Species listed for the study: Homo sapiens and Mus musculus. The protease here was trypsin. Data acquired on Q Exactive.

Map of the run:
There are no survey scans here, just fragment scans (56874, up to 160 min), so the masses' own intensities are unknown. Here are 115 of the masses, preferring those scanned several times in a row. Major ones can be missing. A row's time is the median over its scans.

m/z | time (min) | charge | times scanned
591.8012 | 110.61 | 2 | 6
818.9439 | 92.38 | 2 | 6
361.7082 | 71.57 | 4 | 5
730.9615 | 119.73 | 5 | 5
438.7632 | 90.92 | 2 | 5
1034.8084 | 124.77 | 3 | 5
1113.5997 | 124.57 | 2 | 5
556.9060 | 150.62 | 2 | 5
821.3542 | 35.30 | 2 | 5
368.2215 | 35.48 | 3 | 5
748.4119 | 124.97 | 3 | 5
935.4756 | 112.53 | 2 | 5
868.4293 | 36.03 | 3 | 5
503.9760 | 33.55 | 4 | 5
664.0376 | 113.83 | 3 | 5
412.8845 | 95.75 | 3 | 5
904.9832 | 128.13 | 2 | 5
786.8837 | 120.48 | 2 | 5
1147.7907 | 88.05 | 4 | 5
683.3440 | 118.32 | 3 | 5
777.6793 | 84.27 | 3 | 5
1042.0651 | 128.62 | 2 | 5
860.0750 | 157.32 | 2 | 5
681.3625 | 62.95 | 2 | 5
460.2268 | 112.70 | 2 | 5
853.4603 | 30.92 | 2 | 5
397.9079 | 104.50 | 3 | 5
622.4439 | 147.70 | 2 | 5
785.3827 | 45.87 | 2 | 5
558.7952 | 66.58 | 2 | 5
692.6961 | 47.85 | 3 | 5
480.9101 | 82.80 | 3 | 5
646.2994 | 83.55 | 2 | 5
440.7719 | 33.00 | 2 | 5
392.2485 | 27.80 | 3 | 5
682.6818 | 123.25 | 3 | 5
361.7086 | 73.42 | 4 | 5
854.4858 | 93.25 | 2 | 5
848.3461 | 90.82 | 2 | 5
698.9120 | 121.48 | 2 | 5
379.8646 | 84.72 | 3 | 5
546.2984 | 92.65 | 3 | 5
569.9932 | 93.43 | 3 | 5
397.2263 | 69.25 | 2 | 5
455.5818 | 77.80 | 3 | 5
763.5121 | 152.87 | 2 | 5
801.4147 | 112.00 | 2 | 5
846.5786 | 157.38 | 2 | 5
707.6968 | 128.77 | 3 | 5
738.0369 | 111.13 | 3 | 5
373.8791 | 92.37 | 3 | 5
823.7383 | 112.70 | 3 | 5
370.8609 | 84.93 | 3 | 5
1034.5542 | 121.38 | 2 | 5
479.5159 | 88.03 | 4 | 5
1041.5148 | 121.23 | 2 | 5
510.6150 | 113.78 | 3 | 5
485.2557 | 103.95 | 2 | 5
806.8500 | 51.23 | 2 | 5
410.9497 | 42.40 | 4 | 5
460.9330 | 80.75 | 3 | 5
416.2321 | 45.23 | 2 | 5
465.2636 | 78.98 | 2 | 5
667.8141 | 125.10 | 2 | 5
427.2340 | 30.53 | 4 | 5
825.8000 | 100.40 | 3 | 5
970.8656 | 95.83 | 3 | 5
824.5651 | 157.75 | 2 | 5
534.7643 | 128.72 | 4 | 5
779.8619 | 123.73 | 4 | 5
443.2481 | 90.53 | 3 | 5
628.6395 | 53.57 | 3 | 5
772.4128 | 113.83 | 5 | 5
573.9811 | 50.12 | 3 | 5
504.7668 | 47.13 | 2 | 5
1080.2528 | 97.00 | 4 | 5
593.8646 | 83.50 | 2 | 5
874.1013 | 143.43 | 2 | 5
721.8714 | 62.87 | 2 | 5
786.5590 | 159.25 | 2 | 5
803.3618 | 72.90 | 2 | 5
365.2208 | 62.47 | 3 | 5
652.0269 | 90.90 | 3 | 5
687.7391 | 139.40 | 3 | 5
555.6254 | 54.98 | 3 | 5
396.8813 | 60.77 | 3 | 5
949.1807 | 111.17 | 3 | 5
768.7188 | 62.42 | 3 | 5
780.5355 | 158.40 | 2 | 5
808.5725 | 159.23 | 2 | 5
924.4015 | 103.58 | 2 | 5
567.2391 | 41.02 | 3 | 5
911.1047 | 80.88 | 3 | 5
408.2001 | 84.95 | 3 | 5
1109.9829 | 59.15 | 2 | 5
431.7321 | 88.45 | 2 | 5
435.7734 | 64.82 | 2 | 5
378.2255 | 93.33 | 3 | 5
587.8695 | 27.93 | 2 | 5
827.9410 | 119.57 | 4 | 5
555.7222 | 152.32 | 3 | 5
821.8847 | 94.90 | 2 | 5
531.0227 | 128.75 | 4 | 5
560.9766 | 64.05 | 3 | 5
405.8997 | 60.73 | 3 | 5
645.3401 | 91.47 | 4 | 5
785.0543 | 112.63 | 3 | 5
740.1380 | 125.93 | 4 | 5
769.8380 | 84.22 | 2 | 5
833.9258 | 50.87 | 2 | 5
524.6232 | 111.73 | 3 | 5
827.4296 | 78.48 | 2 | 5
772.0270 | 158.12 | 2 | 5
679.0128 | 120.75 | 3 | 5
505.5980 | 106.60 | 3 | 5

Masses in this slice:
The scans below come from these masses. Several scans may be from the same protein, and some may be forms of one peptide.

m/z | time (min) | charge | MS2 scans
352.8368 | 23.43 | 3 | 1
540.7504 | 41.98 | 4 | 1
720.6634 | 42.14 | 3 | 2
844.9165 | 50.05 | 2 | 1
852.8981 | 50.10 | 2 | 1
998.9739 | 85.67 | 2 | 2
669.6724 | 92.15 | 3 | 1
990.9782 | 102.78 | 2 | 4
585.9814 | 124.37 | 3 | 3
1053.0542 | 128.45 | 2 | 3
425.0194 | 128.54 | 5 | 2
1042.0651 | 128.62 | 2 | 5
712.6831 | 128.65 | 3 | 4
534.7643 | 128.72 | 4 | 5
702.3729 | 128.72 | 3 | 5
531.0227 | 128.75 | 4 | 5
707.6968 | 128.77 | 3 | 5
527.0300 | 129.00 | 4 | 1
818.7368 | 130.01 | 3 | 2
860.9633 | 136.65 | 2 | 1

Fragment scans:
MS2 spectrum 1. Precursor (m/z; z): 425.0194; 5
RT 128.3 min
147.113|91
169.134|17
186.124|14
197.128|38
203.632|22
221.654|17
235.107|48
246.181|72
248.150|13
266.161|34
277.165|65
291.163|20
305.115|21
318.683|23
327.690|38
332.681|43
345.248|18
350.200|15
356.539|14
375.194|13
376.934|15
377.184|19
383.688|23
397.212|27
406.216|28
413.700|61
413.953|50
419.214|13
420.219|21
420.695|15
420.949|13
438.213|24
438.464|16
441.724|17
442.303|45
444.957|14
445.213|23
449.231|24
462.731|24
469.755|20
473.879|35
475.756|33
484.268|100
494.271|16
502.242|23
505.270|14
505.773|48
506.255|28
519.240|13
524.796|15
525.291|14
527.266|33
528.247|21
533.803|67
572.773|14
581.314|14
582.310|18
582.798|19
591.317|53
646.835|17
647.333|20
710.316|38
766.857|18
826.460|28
What each peak is: no ion series assigned
Match: no peptide assigned

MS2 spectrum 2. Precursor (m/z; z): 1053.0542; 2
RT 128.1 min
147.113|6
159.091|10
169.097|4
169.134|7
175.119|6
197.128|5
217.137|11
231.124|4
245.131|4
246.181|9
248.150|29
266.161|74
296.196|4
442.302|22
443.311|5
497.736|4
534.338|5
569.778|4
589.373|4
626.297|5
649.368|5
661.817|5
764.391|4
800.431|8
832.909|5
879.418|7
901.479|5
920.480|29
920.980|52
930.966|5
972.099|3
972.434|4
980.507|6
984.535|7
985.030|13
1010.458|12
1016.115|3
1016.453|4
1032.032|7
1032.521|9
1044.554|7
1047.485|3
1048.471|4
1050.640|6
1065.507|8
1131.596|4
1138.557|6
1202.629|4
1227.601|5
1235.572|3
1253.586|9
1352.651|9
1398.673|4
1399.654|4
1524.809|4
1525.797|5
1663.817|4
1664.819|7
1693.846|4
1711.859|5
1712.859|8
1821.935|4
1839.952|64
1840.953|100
What each peak is: 147.113 [y1 +K] | 246.181 [y2 +V] | 442.302 [y4 +PV] | 589.373 [y5 +F] | 1524.809 [y13] | 1839.952 [y16 +PAF] | 920.480 [y16^2] | 984.535 [y17^2 +K] | 266.161 [b2 +HK] | 1663.817 [b14] | 1821.935 [y16-H2O] | 248.150 [b2-H2O] | 1044.554 [precursor-NH3^2] | 296.196 [int. PVV] | 920.980 [y16^2 isotope] | 985.030 [y17^2 isotope] | 1664.819 [b14 isotope] | 1840.953 [y16 isotope]
Match: HKPAFTEEDVLNIFPVVK + a sodium ion in place of a proton (+21.982 Da) (site open) (tentative, 40%)

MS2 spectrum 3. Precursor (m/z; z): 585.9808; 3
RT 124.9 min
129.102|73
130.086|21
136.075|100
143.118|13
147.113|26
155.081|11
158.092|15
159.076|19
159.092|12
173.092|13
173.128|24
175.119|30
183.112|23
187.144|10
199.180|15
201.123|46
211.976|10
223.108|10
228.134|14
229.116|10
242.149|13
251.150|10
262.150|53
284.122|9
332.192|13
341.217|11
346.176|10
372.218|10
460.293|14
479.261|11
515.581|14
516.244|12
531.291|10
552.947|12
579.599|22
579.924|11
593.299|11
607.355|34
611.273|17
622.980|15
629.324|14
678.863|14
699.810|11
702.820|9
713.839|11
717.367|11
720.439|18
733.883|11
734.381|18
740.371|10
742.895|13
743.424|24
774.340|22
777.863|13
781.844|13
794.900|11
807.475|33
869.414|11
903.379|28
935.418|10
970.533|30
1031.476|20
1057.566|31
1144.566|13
What each peak is: 175.119 [y1 +R] | 262.150 [y2 +S] | 611.273 [y5 +SFD] | 774.340 [y6 +Y] | 903.379 [y7 +E] | 1031.476 [y8 +K] | 516.244 [y8^2] | 1144.566 [y9 +L] | 629.324 [y10^2 +L] | 678.863 [y11^2 +V] | 742.895 [y12^2 +Q] | 159.076 [b2 +TG] | 158.092 [y1-NH3] | 733.883 [y12-H2O^2] | 734.381 [y12-NH3^2] | 341.217 [int. IQV] | 136.075 [Imm-Y]
Match: TGIQVLLKEYSFDSR (confident, 99%)

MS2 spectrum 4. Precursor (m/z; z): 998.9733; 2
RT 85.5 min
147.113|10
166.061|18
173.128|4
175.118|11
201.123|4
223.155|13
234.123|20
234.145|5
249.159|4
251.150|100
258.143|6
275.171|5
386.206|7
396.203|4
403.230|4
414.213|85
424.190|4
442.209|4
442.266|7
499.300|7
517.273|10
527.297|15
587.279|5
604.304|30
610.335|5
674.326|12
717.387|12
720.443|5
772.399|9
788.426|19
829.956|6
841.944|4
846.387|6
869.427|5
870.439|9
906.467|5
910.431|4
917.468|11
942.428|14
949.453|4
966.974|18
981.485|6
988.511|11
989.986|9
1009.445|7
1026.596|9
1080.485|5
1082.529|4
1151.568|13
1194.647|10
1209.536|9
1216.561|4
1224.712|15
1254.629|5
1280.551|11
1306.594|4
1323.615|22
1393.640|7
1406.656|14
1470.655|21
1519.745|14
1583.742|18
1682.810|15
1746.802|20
What each peak is: 147.113 [y1 +K] | 275.171 [y2 +Q] | 403.230 [y3 +Q] | 517.273 [y4 +N] | 604.304 [y5 +S] | 717.387 [y6 +L] | 788.426 [y7 +A] | 917.468 [y8 +E] | 988.511 [y9 +A] | 1151.568 [y10 +Y] | 1323.615 [y12 +GD] | 1470.655 [y13 +M(ox)] | 1583.742 [y14 +I] | 1746.802 [y15 +Y] | 942.428 [y16^2 +H] | 251.150 [b2 +LH] | 414.213 [b3 +Y] | 527.297 [b4 +I] | 674.326 [b5 +M(ox)] | 846.387 [b7 +GD] | 1009.445 [b8 +Y] | 1080.485 [b9 +A] | 1280.551 [b11 +EA] | 1393.640 [b12 +L] | 258.143 [y2-NH3] | 386.206 [y3-NH3] | 587.279 [y5-NH3] | 1306.594 [y12-NH3] | 1406.656 [y13-CH4SO] | 1519.745 [y14-CH4SO] | 1682.810 [y15-CH4SO] | 910.431 [y16-CH4SO^2] | 396.203 [b3-H2O] | 610.335 [b5-CH4SO] | 1216.561 [b11-CH4SO] | 223.155 [a2] | 499.300 [a4] | 966.974 [precursor-CH4SO^2] | 173.128 [int. LS-CO] | 201.123 [int. LS] | 424.190 [int. YIM(ox)]
Match: LHYIM(ox)GDYAEALSNQQK (confident, 99%)

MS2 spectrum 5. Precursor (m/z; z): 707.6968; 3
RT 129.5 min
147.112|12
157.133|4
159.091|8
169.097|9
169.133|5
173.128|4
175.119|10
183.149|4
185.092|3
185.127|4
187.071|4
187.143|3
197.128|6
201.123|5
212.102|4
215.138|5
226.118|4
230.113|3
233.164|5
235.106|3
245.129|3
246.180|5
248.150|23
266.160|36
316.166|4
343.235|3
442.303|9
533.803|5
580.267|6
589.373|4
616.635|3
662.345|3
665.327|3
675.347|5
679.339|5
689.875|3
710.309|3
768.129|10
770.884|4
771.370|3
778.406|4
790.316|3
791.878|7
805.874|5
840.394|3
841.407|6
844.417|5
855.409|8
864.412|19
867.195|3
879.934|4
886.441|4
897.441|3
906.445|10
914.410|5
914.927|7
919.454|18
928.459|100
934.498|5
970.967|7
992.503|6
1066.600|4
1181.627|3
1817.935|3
What each peak is: no ion series assigned
Match: unknown

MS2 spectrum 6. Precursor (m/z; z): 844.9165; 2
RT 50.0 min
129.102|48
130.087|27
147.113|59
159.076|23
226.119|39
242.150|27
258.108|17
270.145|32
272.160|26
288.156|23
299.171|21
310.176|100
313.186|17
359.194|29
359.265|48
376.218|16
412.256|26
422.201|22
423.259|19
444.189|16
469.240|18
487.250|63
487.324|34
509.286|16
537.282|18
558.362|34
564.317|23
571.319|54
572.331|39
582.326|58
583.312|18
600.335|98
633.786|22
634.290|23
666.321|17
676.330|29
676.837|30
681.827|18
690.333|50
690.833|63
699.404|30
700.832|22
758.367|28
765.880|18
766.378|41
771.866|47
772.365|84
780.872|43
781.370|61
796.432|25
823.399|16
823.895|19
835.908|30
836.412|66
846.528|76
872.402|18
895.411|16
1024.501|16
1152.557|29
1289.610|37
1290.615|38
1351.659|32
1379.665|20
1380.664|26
What each peak is: 147.113 [y1 +K] | 310.176 [y2 +Y] | 423.259 [y3 +I] | 895.411 [y7] | 1152.557 [y9 +EK] | 1289.610 [y10 +H] | 765.880 [y12^2 +LQ] | 159.076 [b2 +SA] | 272.160 [b3 +L] | 537.282 [b5 +QH] | 666.321 [b6 +E] | 633.786 [b11^2] | 1379.665 [b12 +I] | 690.333 [b12^2] | 771.866 [b13^2 +Y] | 129.102 [y1-H2O] | 130.087 [y1-NH3] | 700.832 [y11-NH3^2] | 681.827 [b12-NH3^2] | 509.286 [a5] | 1351.659 [a12] | 835.908 [precursor-H2O^2] | 836.412 [precursor-NH3^2] | 313.186 [int. ALQ] | 634.290 [b11^2 isotope] | 690.833 [b12^2 isotope] | 772.365 [b13^2 isotope] | 1290.615 [y10 isotope] | 1380.664 [b12 isotope]
Match: SALQHEKEGYTIYK, carrying a sodium ion in place of a proton (+21.982 Da) at an undetermined site (fairly confident, 90%)

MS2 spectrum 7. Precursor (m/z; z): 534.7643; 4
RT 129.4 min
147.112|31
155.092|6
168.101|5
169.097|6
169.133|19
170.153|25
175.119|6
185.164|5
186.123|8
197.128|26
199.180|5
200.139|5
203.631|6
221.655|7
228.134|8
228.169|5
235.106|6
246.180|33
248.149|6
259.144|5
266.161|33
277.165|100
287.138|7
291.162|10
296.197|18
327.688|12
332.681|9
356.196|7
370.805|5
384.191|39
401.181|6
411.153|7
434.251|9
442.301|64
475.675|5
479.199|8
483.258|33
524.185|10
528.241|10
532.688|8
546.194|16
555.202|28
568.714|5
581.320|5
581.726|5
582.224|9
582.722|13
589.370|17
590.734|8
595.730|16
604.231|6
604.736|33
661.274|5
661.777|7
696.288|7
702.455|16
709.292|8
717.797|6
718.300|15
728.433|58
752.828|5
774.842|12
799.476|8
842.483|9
What each peak is: 147.112 [y1 +K] | 246.180 [y2 +V] | 442.301 [y4 +PV] | 221.655 [y4^2] | 589.370 [y5 +F] | 702.455 [y6 +I] | 266.161 [b2 +HK] | 434.251 [b4 +PA] | 581.320 [b5 +F] | 291.162 [b5^2] | 604.231 [b10^2] | 717.797 [b12^2 +LN] | 228.169 [y2-H2O] | 799.476 [y7-NH3] | 248.149 [b2-H2O] | 332.681 [b6-H2O^2] | 296.197 [int. PVV]
Match: HKPAFTEEDVLNIFPVVK plus an iron(III) ion in place of three protons (+52.911 Da), site not determined (fairly confident, 90%)

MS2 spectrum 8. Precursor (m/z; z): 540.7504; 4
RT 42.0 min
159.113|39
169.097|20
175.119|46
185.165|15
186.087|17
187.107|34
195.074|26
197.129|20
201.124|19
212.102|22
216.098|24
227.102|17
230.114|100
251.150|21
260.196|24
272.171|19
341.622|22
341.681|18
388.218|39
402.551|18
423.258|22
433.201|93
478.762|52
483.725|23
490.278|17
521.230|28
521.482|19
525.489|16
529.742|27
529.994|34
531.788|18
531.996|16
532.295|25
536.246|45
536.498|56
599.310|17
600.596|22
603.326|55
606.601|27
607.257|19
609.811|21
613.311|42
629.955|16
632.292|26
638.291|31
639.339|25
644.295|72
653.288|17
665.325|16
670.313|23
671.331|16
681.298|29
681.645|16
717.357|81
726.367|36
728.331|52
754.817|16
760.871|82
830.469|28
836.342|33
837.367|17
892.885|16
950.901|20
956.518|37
What each peak is: 260.196 [y2 +LK] | 423.258 [y3 +Y] | 639.339 [y5 +SE] | 726.367 [y6 +S] | 606.601 [y15^3] | 644.295 [y16^3 +L] | 230.114 [b2 +TQ] | 653.288 [b11^2] | 950.901 [b16^2] | 212.102 [b2-H2O] | 536.246 [precursor-H2O^4] | 536.498 [precursor-NH3^4]
Match: TQLGEDHEKTKESSEYLK with a calcium ion in place of two protons (+37.947 Da); the site is not settled (tentative, 40%)

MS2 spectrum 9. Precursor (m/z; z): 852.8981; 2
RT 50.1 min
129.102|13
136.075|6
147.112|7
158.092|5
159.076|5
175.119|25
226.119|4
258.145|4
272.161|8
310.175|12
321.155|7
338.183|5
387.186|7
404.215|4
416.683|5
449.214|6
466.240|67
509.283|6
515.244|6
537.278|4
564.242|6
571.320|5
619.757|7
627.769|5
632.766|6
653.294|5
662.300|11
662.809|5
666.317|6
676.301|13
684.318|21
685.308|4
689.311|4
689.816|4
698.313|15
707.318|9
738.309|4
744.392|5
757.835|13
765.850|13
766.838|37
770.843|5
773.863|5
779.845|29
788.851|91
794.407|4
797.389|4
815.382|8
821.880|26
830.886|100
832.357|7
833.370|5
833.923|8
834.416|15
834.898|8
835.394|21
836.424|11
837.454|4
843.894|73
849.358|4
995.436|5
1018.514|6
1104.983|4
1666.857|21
Relative to scan 6, this peptide measures about 15.96 Da heavier. Shared peaks include that scan's b2, b3, b5, b6, y1 and y2. Shifted by that mass, divided by the ion's charge: that scan's b12^2 to 698.313, b13^2 to 779.845, y12^2 to 773.863.
What each peak is: 147.112 [y1 +K] | 310.175 [y2 +Y] | 744.392 [y6] | 653.294 [y10^2] | 773.863 [y12^2 +LQ] | 159.076 [b2 +SA] | 272.161 [b3 +L] | 537.278 [b5 +QH] | 666.317 [b6 +E] | 794.407 [b7 +K] | 698.313 [b12^2] | 779.845 [b13^2 +Y] | 129.102 [y1-H2O] | 632.766 [b11-H2O^2] | 689.311 [b12-H2O^2] | 770.843 [b13-H2O^2] | 509.283 [a5] | 843.894 [precursor-H2O^2] | 136.075 [Imm-Y] | 689.816 [b12-H2O^2 isotope]
Match: SALQHEKEGYTIYK with a calcium ion in place of two protons (+37.947 Da); the site is not settled (fairly confident, 90%)

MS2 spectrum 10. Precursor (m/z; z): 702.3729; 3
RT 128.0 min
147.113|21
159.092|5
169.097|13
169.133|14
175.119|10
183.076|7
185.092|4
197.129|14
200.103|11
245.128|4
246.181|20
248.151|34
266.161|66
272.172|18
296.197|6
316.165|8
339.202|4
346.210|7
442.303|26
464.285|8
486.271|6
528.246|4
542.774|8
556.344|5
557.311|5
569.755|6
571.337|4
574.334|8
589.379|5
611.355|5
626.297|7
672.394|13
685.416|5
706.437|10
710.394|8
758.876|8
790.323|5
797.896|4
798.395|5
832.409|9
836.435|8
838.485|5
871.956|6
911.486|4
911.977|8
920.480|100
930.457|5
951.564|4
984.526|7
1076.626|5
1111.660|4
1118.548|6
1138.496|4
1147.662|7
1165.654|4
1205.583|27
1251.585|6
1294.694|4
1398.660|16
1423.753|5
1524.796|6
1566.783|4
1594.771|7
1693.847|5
What each peak is: no ion series assigned
Match: unassigned

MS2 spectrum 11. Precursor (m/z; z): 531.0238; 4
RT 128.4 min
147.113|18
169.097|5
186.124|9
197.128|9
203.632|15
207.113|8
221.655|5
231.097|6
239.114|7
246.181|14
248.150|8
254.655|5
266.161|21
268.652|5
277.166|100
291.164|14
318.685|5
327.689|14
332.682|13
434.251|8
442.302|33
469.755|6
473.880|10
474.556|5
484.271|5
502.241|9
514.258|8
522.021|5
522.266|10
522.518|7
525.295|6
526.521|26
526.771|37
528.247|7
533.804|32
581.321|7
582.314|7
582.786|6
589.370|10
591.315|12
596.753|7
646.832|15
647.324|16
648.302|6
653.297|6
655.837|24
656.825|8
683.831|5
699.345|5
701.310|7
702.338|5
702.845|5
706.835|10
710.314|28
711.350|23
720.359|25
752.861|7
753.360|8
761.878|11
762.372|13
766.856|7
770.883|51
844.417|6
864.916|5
What each peak is: no ion series assigned
Match: unknown

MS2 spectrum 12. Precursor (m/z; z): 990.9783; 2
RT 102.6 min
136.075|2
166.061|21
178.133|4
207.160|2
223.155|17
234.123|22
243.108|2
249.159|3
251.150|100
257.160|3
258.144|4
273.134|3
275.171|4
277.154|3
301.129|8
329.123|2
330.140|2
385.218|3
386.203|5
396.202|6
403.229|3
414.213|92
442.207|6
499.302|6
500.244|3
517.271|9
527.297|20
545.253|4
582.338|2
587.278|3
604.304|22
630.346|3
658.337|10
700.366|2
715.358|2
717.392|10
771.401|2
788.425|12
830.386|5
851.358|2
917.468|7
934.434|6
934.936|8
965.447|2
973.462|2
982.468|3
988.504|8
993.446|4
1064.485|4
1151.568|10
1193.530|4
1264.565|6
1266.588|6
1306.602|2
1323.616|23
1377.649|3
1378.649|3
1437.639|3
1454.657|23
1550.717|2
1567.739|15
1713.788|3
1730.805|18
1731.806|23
Against scan 4, this peptide measures about 15.99 Da lighter. The peaks in common include that scan's y4, y5, y6, y7, y8, y9, y10 and y12. Shifted by that mass: that scan's b5 to 658.337, b7 to 830.386, b8 to 993.446, b9 to 1064.485, b11 to 1264.565.
What each peak is: 275.171 [y2 +QK] | 403.229 [y3 +Q] | 517.271 [y4 +N] | 604.304 [y5 +S] | 717.392 [y6 +L] | 788.425 [y7 +A] | 917.468 [y8 +E] | 988.504 [y9 +A] | 1151.568 [y10 +Y] | 1266.588 [y11 +D] | 1323.616 [y12 +G] | 1454.657 [y13 +M] | 1567.739 [y14 +I] | 1730.805 [y15 +Y] | 934.434 [y16^2 +H] | 251.150 [b2 +LH] | 414.213 [b3 +Y] | 527.297 [b4 +I] | 658.337 [b5 +M] | 715.358 [b6 +G] | 830.386 [b7 +D] | 993.446 [b8 +Y] | 1064.485 [b9 +A] | 1193.530 [b10 +E] | 1264.565 [b11 +A] | 1377.649 [b12 +L] | 257.160 [y2-H2O] | 258.144 [y2-NH3] | 385.218 [y3-H2O] | 386.203 [y3-NH3] | 500.244 [y4-NH3] | 587.278 [y5-NH3] | 700.366 [y6-NH3] | 771.401 [y7-NH3] | 1437.639 [y13-NH3] | 1550.717 [y14-NH3] | 1713.788 [y15-NH3] | 396.202 [b3-H2O] | 223.155 [a2] | 499.302 [a4] | 630.346 [a5] | 965.447 [a8] | 982.468 [precursor-NH3^2] | 243.108 [int. NQ] | 249.159 [int. YI-CO] | 273.134 [int. HY-CO] | 277.154 [int. YI] | 301.129 [int. HY] | 330.140 [int. SNQ] | 545.253 [int. HYIM] | 136.075 [Imm-Y] | 934.936 [y16^2 isotope] | 1378.649 [b12 isotope] | 1731.806 [y15 isotope]
Match: LHYIMGDYAEALSNQQK (confident, 99%)

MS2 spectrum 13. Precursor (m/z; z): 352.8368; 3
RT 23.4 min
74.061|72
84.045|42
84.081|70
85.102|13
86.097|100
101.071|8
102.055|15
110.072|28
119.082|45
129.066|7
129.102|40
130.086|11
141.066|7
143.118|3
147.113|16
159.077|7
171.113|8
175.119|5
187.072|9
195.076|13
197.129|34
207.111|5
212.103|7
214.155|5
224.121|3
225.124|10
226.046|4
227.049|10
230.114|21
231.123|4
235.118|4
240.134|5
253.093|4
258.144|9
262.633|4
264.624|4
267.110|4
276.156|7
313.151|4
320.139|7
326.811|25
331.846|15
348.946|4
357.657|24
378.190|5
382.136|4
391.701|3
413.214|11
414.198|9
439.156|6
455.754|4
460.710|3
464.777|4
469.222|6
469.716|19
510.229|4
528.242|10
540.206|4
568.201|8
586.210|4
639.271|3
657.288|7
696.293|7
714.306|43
What each peak is: 147.113 [y1 +K] | 74.061 [y1^2] | 276.156 [y2 +E] | 413.214 [y3 +H] | 207.111 [y3^2] | 528.242 [y4 +D] | 264.624 [y4^2] | 657.288 [y5 +E] | 714.306 [y6 +G] | 357.657 [y6^2] | 414.198 [y7^2 +L] | 230.114 [b2 +TQ] | 129.102 [y1-H2O] | 130.086 [y1-NH3] | 258.144 [y2-H2O] | 510.229 [y4-H2O] | 639.271 [y5-H2O] | 320.139 [y5-H2O^2] | 696.293 [y6-H2O] | 469.222 [y8-H2O^2] | 469.716 [y8-NH3^2] | 212.103 [b2-H2O] | 143.118 [int. LG-CO] | 159.077 [int. GE-CO] | 171.113 [int. LG] | 187.072 [int. GE] | 253.093 [int. DH] | 267.110 [int. HE] | 382.136 [int. EDH] | 439.156 [int. GEDH] | 84.045 [Imm-E-H2O] | 84.081 [Imm-K-NH3] | 86.097 [Imm-L/I] | 101.071 [Imm-Q] | 102.055 [Imm-E] | 110.072 [Imm-H]
Match: TQLGEDHEK (confident, 99%)

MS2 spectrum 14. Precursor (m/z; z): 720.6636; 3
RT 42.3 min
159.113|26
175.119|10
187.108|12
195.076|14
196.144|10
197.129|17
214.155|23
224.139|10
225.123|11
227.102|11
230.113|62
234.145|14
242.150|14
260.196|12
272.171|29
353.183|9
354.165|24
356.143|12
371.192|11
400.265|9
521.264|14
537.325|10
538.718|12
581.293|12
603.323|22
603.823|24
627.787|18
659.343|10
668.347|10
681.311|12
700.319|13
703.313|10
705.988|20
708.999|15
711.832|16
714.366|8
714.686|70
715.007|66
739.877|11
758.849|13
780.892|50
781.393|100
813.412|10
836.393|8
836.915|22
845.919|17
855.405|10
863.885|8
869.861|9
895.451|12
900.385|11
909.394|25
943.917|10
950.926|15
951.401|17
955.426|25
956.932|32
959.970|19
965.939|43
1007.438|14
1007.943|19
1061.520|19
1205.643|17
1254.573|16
What each peak is: 260.196 [y2 +LK] | 855.405 [y7] | 758.849 [y12^2] | 909.394 [y15^2 +GED] | 965.939 [y16^2 +L] | 230.113 [b2 +TQ] | 538.718 [b9^2] | 1007.438 [b17^2] | 681.311 [y11-H2O^2] | 900.385 [y15-H2O^2] | 956.932 [y16-H2O^2] | 1007.943 [b17^2 isotope]
Match: TQLGEDHEKTKESSEYLK, carrying a calcium ion in place of two protons (+37.947 Da) at an undetermined site (tentative, 40%)

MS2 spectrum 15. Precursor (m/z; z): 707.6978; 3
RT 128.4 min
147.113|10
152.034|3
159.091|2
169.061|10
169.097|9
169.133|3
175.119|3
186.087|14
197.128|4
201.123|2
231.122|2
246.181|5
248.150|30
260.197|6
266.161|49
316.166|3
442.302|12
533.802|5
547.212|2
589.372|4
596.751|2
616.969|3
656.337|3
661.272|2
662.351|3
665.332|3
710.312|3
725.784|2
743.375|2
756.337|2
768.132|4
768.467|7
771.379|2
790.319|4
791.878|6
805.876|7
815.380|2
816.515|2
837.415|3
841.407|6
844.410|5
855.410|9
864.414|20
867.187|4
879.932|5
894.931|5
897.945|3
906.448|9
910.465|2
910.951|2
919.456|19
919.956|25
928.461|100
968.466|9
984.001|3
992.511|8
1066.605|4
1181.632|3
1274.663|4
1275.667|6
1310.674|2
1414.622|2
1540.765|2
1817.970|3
What each peak is: no ion series assigned
Match: no reliable match

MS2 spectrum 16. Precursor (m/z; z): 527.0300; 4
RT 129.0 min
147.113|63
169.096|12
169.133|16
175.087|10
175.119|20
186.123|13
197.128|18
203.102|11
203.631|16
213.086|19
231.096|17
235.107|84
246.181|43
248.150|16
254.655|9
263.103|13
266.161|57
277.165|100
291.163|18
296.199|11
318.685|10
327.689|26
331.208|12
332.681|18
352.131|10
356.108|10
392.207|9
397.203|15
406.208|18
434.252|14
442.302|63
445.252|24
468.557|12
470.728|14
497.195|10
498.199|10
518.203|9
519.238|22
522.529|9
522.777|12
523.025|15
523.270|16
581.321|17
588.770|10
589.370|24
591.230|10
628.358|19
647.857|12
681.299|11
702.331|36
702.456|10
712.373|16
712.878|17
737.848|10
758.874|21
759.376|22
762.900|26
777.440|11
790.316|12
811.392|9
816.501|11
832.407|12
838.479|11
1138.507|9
Compared with scan 7, this peptide measures about 30.94 Da lighter. Shared peaks include scan 7's b4, b5, b5^2, y1, y2, y4, y5 and y6. Moved by the same mass, divided by the ion's charge: scan 7's b10^2 to 588.770, b12^2 to 702.331.
What each peak is: 147.113 [y1 +K] | 246.181 [y2 +V] | 442.302 [y4 +PV] | 589.370 [y5 +F] | 702.456 [y6 +I] | 816.501 [y7 +N] | 647.857 [y11^2] | 712.373 [y12^2 +E] | 762.900 [y13^2 +T] | 266.161 [b2 +HK] | 434.252 [b4 +PA] | 581.321 [b5 +F] | 291.163 [b5^2] | 406.208 [b7^2 +TE] | 470.728 [b8^2 +E] | 588.770 [b10^2 +D(na)V] | 702.331 [b12^2 +LN] | 468.557 [b12^3] | 758.874 [b13^2 +I] | 832.407 [b14^2 +F] | 248.150 [b2-H2O] | 332.681 [b6-H2O^2] | 397.203 [b7-H2O^2] | 522.529 [precursor-H2O^4] | 522.777 [precursor-NH3^4] | 169.096 [int. PA] | 169.133 [int. PV-CO] | 197.128 [int. PV] | 203.102 [int. TE-CO] | 213.086 [int. TE-H2O] | 231.096 [int. TE] | 296.199 [int. PVV] | 523.025 [precursor-NH3^4 isotope] | 712.878 [y12^2 isotope] | 759.376 [b13^2 isotope]
Match: HKPAFTEEDVLNIFPVVK + a sodium ion in place of a proton (+21.982 Da) (site open) (fairly confident, 90%)

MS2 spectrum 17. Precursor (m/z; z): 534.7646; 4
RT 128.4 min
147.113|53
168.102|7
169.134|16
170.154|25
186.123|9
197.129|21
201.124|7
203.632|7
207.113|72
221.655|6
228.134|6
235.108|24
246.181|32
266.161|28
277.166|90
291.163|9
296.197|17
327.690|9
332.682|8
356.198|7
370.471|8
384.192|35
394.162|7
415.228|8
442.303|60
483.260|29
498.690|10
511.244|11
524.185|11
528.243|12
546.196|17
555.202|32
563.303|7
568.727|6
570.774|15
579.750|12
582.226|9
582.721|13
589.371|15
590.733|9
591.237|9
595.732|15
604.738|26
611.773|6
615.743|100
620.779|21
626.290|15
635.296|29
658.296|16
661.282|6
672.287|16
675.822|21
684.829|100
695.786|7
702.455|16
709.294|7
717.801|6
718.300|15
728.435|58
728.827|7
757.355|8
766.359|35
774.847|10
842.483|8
What each peak is: 147.113 [y1 +K] | 246.181 [y2 +V] | 442.303 [y4 +PV] | 221.655 [y4^2] | 589.371 [y5 +F] | 702.455 [y6 +I] | 266.161 [b2 +HK] | 291.163 [b5^2 +PAF] | 717.801 [b12^2] | 332.682 [b6-H2O^2]
Match: HKPAFTEEDVLNIFPVVK, carrying an iron(III) ion in place of three protons (+52.911 Da) at an undetermined site (tentative, 40%)

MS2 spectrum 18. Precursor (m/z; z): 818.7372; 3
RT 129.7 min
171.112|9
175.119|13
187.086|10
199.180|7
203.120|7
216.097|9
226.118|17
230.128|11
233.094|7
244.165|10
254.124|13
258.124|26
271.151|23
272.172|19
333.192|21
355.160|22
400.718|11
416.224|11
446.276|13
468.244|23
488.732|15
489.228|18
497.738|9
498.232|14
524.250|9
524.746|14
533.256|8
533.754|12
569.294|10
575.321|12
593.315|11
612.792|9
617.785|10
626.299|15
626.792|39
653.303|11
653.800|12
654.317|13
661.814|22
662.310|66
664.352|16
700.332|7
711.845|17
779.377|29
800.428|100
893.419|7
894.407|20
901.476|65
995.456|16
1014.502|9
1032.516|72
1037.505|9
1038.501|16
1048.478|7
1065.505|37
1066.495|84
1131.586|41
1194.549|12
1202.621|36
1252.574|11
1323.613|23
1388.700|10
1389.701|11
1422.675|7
What each peak is: 333.192 [y2 +WK] | 446.276 [y3 +L] | 575.321 [y4 +E] | 800.428 [y6 +PQ] | 400.718 [y6^2] | 901.476 [y7 +T] | 1032.516 [y8 +M] | 1131.586 [y9 +V] | 1202.621 [y10 +A] | 1388.700 [y11 +W] | 271.151 [b2 +NR] | 593.315 [b6] | 664.352 [b7 +A] | 779.377 [b8 +D] | 894.407 [b9 +N(deam)] | 995.456 [b10 +T] | 498.232 [b10^2] | 1066.495 [b11 +A] | 533.754 [b11^2] | 1252.574 [b12 +W] | 626.792 [b12^2] | 1323.613 [b13 +A] | 662.310 [b13^2] | 1422.675 [b14 +V] | 711.845 [b14^2] | 1014.502 [y8-H2O] | 254.124 [b2-NH3] | 489.228 [b10-H2O^2] | 1048.478 [b11-H2O] | 524.746 [b11-H2O^2] | 617.785 [b12-H2O^2] | 653.303 [b13-H2O^2] | 653.800 [b13-NH3^2] | 1038.501 [a11] | 171.112 [int. AV] | 226.118 [int. PQ] | 230.128 [int. AW-CO] | 233.094 [int. MT] | 258.124 [int. AW] | 355.160 [int. PQE] | 468.244 [int. PQEL] | 1389.701 [y11 isotope]
Match: NRPPGAADN(deam)TAWAVMTPQELWK (confident, 98%)

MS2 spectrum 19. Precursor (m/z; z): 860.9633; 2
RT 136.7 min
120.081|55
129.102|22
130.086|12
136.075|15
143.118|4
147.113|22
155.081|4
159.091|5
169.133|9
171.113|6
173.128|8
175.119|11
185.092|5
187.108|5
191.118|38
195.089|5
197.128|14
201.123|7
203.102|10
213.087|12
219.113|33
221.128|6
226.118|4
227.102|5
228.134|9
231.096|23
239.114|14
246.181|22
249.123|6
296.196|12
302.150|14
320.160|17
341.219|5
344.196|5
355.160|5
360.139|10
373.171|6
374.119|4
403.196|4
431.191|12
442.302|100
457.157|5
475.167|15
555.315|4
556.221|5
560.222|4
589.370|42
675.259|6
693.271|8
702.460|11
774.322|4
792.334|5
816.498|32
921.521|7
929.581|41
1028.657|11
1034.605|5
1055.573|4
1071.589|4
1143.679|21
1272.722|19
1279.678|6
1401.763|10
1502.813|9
Relative to scan 16, the neutral mass is about 384.18 Da lighter. The peaks in common include scan 16's y1, y2, y4, y5, y6 and y7.
What each peak is: 147.113 [y1 +K] | 246.181 [y2 +V] | 442.302 [y4 +PV] | 589.370 [y5 +F] | 702.460 [y6 +I] | 816.498 [y7 +N] | 929.581 [y8 +L] | 1028.657 [y9 +V] | 1143.679 [y10 +D] | 1272.722 [y11 +E] | 1401.763 [y12 +E] | 1502.813 [y13 +T] | 219.113 [b2 +AF] | 320.160 [b3 +T] | 693.271 [b6 +EED] | 792.334 [b7 +V] | 129.102 [y1-H2O] | 130.086 [y1-NH3] | 302.150 [b3-H2O] | 431.191 [b4-H2O] | 675.259 [b6-H2O] | 774.322 [b7-H2O] | 191.118 [a2] | 169.133 [int. PV-CO] | 197.128 [int. PV] | 203.102 [int. TE-CO] | 213.087 [int. TE-H2O] | 221.128 [int. FT-CO] | 228.134 [int. LN] | 231.096 [int. TE] | 249.123 [int. FT] | 296.196 [int. PVV] | 341.219 [int. LNI] | 344.196 [int. FPV] | 360.139 [int. TEE] | 374.119 [int. EED] | 475.167 [int. TEED] | 120.081 [Imm-F]
Match: AFTEEDVLNIFPVVK (confident, 99%)

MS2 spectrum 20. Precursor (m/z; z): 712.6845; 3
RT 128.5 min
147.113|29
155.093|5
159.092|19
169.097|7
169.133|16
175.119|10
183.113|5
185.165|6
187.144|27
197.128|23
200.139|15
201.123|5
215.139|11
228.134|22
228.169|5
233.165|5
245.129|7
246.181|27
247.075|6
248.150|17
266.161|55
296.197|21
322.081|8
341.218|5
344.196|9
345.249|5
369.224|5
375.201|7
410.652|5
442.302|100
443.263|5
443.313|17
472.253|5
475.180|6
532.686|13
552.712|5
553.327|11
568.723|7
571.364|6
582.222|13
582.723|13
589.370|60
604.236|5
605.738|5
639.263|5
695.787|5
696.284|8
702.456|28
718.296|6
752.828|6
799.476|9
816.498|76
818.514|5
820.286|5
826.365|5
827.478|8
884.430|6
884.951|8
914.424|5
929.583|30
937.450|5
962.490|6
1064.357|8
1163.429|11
Same neutral mass as scan 7, in a different charge state. A modification may sit on another residue here, which would move the fragments between the two sites. Shared peaks include that scan's b2, b10^2, y1, y2, y4, y5 and y6.
What each peak is: 147.113 [y1 +K] | 246.181 [y2 +V] | 345.249 [y3 +V] | 442.302 [y4 +P] | 589.370 [y5 +F] | 702.456 [y6 +I] | 816.498 [y7 +N] | 929.583 [y8 +L] | 266.161 [b2 +HK] | 604.236 [b10^2] | 228.169 [y2-H2O] | 799.476 [y7-NH3] | 248.150 [b2-H2O] | 169.097 [int. PA] | 169.133 [int. PV-CO] | 197.128 [int. PV] | 200.139 [int. LN-CO] | 228.134 [int. LN] | 245.129 [int. FP] | 296.197 [int. PVV] | 341.218 [int. LNI] | 344.196 [int. FPV] | 375.201 [int. NIF] | 443.263 [int. FPVV] | 472.253 [int. NIFP]
Match: HKPAFTEEDVLNIFPVVK with an iron(III) ion in place of three protons (+52.911 Da) (unlocalised) (fairly confident, 90%)

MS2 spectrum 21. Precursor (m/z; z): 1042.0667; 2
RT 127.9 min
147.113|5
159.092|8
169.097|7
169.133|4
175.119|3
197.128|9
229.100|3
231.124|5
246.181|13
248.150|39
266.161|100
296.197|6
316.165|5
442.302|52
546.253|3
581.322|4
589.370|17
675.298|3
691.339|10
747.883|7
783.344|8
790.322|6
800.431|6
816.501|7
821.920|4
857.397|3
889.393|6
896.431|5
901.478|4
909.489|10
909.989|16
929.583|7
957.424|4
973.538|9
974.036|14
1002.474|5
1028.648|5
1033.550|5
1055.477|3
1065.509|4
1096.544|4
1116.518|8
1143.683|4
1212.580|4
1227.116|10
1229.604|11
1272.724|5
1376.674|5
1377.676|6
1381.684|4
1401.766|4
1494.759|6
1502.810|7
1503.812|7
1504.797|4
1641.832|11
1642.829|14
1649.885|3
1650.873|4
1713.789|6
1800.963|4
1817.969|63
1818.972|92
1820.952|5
Relative to scan 16, the neutral mass is about 21.97 Da lighter. The peaks in common include scan 16's b2, b5, y1, y2, y4, y5 and y7. Moved by the same mass, divided by the ion's charge: scan 16's b12^2 to 691.339, b13^2 to 747.883.
What each peak is: 147.113 [y1 +K] | 246.181 [y2 +V] | 442.302 [y4 +PV] | 589.370 [y5 +F] | 816.501 [y7 +NI] | 929.583 [y8 +L] | 1028.648 [y9 +V] | 1143.683 [y10 +D] | 1272.724 [y11 +E] | 1401.766 [y12 +E] | 1502.810 [y13 +T] | 1649.885 [y14 +F] | 1817.969 [y16 +PA] | 909.489 [y16^2] | 973.538 [y17^2 +K] | 266.161 [b2 +HK] | 581.322 [b5 +PAF] | 1055.477 [b9] | 1381.684 [b12 +VLN] | 691.339 [b12^2] | 1494.759 [b13 +I] | 747.883 [b13^2] | 1641.832 [b14 +F] | 1800.963 [y16-NH3] | 248.150 [b2-H2O] | 1033.550 [precursor-NH3^2] | 169.097 [int. PA] | 169.133 [int. PV-CO] | 197.128 [int. PV] | 296.197 [int. PVV] | 316.165 [int. PAF] | 546.253 [int. PAFTE] | 675.298 [int. PAFTEE] | 909.989 [y16^2 isotope] | 974.036 [y17^2 isotope] | 1503.812 [y13 isotope] | 1642.829 [b14 isotope] | 1818.972 [y16 isotope]
Match: HKPAFTEEDVLNIFPVVK (confident, 99%)

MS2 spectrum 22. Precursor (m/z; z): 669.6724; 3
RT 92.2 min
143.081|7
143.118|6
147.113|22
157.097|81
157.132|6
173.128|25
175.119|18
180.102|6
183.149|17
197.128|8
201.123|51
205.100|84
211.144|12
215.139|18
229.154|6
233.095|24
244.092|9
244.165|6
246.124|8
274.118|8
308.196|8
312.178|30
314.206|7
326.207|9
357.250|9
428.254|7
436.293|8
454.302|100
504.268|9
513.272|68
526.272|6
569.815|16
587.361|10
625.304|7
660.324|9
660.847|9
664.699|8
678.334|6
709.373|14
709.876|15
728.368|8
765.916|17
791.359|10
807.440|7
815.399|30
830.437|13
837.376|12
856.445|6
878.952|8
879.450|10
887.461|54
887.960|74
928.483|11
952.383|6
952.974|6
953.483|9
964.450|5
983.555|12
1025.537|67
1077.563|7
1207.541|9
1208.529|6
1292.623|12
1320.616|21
What each peak is: 147.113 [y1 +K] | 357.250 [y3 +PL] | 454.302 [y4 +P] | 983.555 [y10] | 709.373 [y13^2 +YRN(deam)] | 765.916 [y14^2 +I] | 830.437 [y15^2 +E] | 887.461 [y16^2 +N] | 952.974 [y17^2 +M] | 233.095 [b2 +TM] | 436.293 [y4-H2O] | 878.952 [y16-NH3^2] | 205.100 [a2] | 308.196 [int. IPP] | 709.876 [y13^2 isotope] | 879.450 [y16-NH3^2 isotope] | 887.960 [y16^2 isotope] | 953.483 [y17^2 isotope]
Match: TMNEIYRN(deam)GSSANIPPLK picked at isotope +1 (tentative, 50%)

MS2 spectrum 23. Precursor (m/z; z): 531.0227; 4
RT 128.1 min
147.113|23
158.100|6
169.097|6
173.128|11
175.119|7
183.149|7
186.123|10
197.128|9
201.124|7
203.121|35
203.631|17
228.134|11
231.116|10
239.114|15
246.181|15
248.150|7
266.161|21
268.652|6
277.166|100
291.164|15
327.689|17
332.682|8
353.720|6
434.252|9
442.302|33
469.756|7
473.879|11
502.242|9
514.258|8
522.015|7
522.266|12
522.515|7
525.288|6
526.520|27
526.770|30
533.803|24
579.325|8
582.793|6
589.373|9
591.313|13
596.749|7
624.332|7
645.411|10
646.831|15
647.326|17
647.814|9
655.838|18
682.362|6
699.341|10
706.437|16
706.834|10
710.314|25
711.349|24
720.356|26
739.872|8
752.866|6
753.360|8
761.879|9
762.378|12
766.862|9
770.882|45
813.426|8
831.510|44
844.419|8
Against scan 21, this peptide measures about 37.94 Da heavier. The peaks in common include scan 21's b2, y1, y2, y4 and y5. Shifted by that mass, divided by the ion's charge: scan 21's b12^2 to 710.314, b13^2 to 766.862.
What each peak is: 147.113 [y1 +K] | 246.181 [y2 +V] | 173.128 [y3^2 +V] | 442.302 [y4 +P] | 589.373 [y5 +F] | 591.313 [y10^2] | 655.838 [y11^2 +E] | 720.356 [y12^2 +E] | 770.882 [y13^2 +T] | 844.419 [y14^2 +F] | 266.161 [b2 +HK] | 434.252 [b4 +PA] | 291.164 [b5^2 +F] | 682.362 [b6 +T] | 596.749 [b10^2] | 710.314 [b12^2 +LN] | 473.879 [b12^3] | 766.862 [b13^2 +I] | 646.831 [y11-H2O^2] | 647.326 [y11-NH3^2] | 711.349 [y12-H2O^2] | 761.879 [y13-H2O^2] | 762.378 [y13-NH3^2] | 248.150 [b2-H2O] | 332.682 [b6-H2O^2] | 526.520 [precursor-H2O^4] | 526.770 [precursor-NH3^4] | 169.097 [int. PA] | 197.128 [int. PV] | 228.134 [int. LN]
Match: HKPAFTEEDVLNIFPVVK + a calcium ion in place of two protons (+37.947 Da) (site open) (fairly confident, 90%)

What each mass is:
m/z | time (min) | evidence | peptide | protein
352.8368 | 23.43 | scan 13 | TQLGEDHEK | CLUH
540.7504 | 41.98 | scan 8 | TQLGEDHEKTKESSEYLK with a calcium ion in place of two protons (+37.947 Da) (unlocalised) (only a guess) | CLUH, if the peptide is right
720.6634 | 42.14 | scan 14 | TQLGEDHEKTKESSEYLK + a calcium ion in place of two protons (+37.947 Da) (site open) (only a guess) | CLUH, if the peptide is right
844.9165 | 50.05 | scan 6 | SALQHEKEGYTIYK and a sodium ion in place of a proton (+21.982 Da), position not fixed by the fragments | CLUH
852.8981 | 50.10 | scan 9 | SALQHEKEGYTIYK and a calcium ion in place of two protons (+37.947 Da), position not fixed by the fragments | CLUH
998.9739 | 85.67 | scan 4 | LHYIM(ox)GDYAEALSNQQK | CLUH
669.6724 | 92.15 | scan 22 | TMNEIYRN(deam)GSSANIPPLK picked at isotope +1 (uncertain) | CLUH, if the peptide is right
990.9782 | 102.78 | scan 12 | LHYIMGDYAEALSNQQK | CLUH
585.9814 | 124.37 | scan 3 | TGIQVLLKEYSFDSR | CLUH
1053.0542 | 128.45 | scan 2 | HKPAFTEEDVLNIFPVVK plus a sodium ion in place of a proton (+21.982 Da), site not determined (only a guess) | CLUH, if the peptide is right
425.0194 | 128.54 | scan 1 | unassigned | -
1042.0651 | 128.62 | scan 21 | HKPAFTEEDVLNIFPVVK | CLUH
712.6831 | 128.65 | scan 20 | HKPAFTEEDVLNIFPVVK with an iron(III) ion in place of three protons (+52.911 Da) (unlocalised) | CLUH
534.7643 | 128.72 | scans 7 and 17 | HKPAFTEEDVLNIFPVVK, carrying an iron(III) ion in place of three protons (+52.911 Da) at an undetermined site | CLUH
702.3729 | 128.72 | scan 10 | unassigned | -
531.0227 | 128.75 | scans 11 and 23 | HKPAFTEEDVLNIFPVVK with a calcium ion in place of two protons (+37.947 Da); the site is not settled | CLUH
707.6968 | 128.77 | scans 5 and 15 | unassigned | -
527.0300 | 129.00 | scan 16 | HKPAFTEEDVLNIFPVVK with a sodium ion in place of a proton (+21.982 Da) (unlocalised) | CLUH
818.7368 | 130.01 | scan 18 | NRPPGAADN(deam)TAWAVMTPQELWK | CLUH
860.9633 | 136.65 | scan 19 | AFTEEDVLNIFPVVK | CLUH

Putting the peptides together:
- Scans 3, 4, 6, 7, 9, 12, 13, 16, 18, 19, 20, 21 and 23: 7 peptides of Clustered mitochondria protein homolog (CLUH, O75153). These scans cover residues 875-896, 937-969, 1029-1045 and 1164-1186 of its 1309 residues. Scans 2, 8, 14, 17 and 22 may belong here too.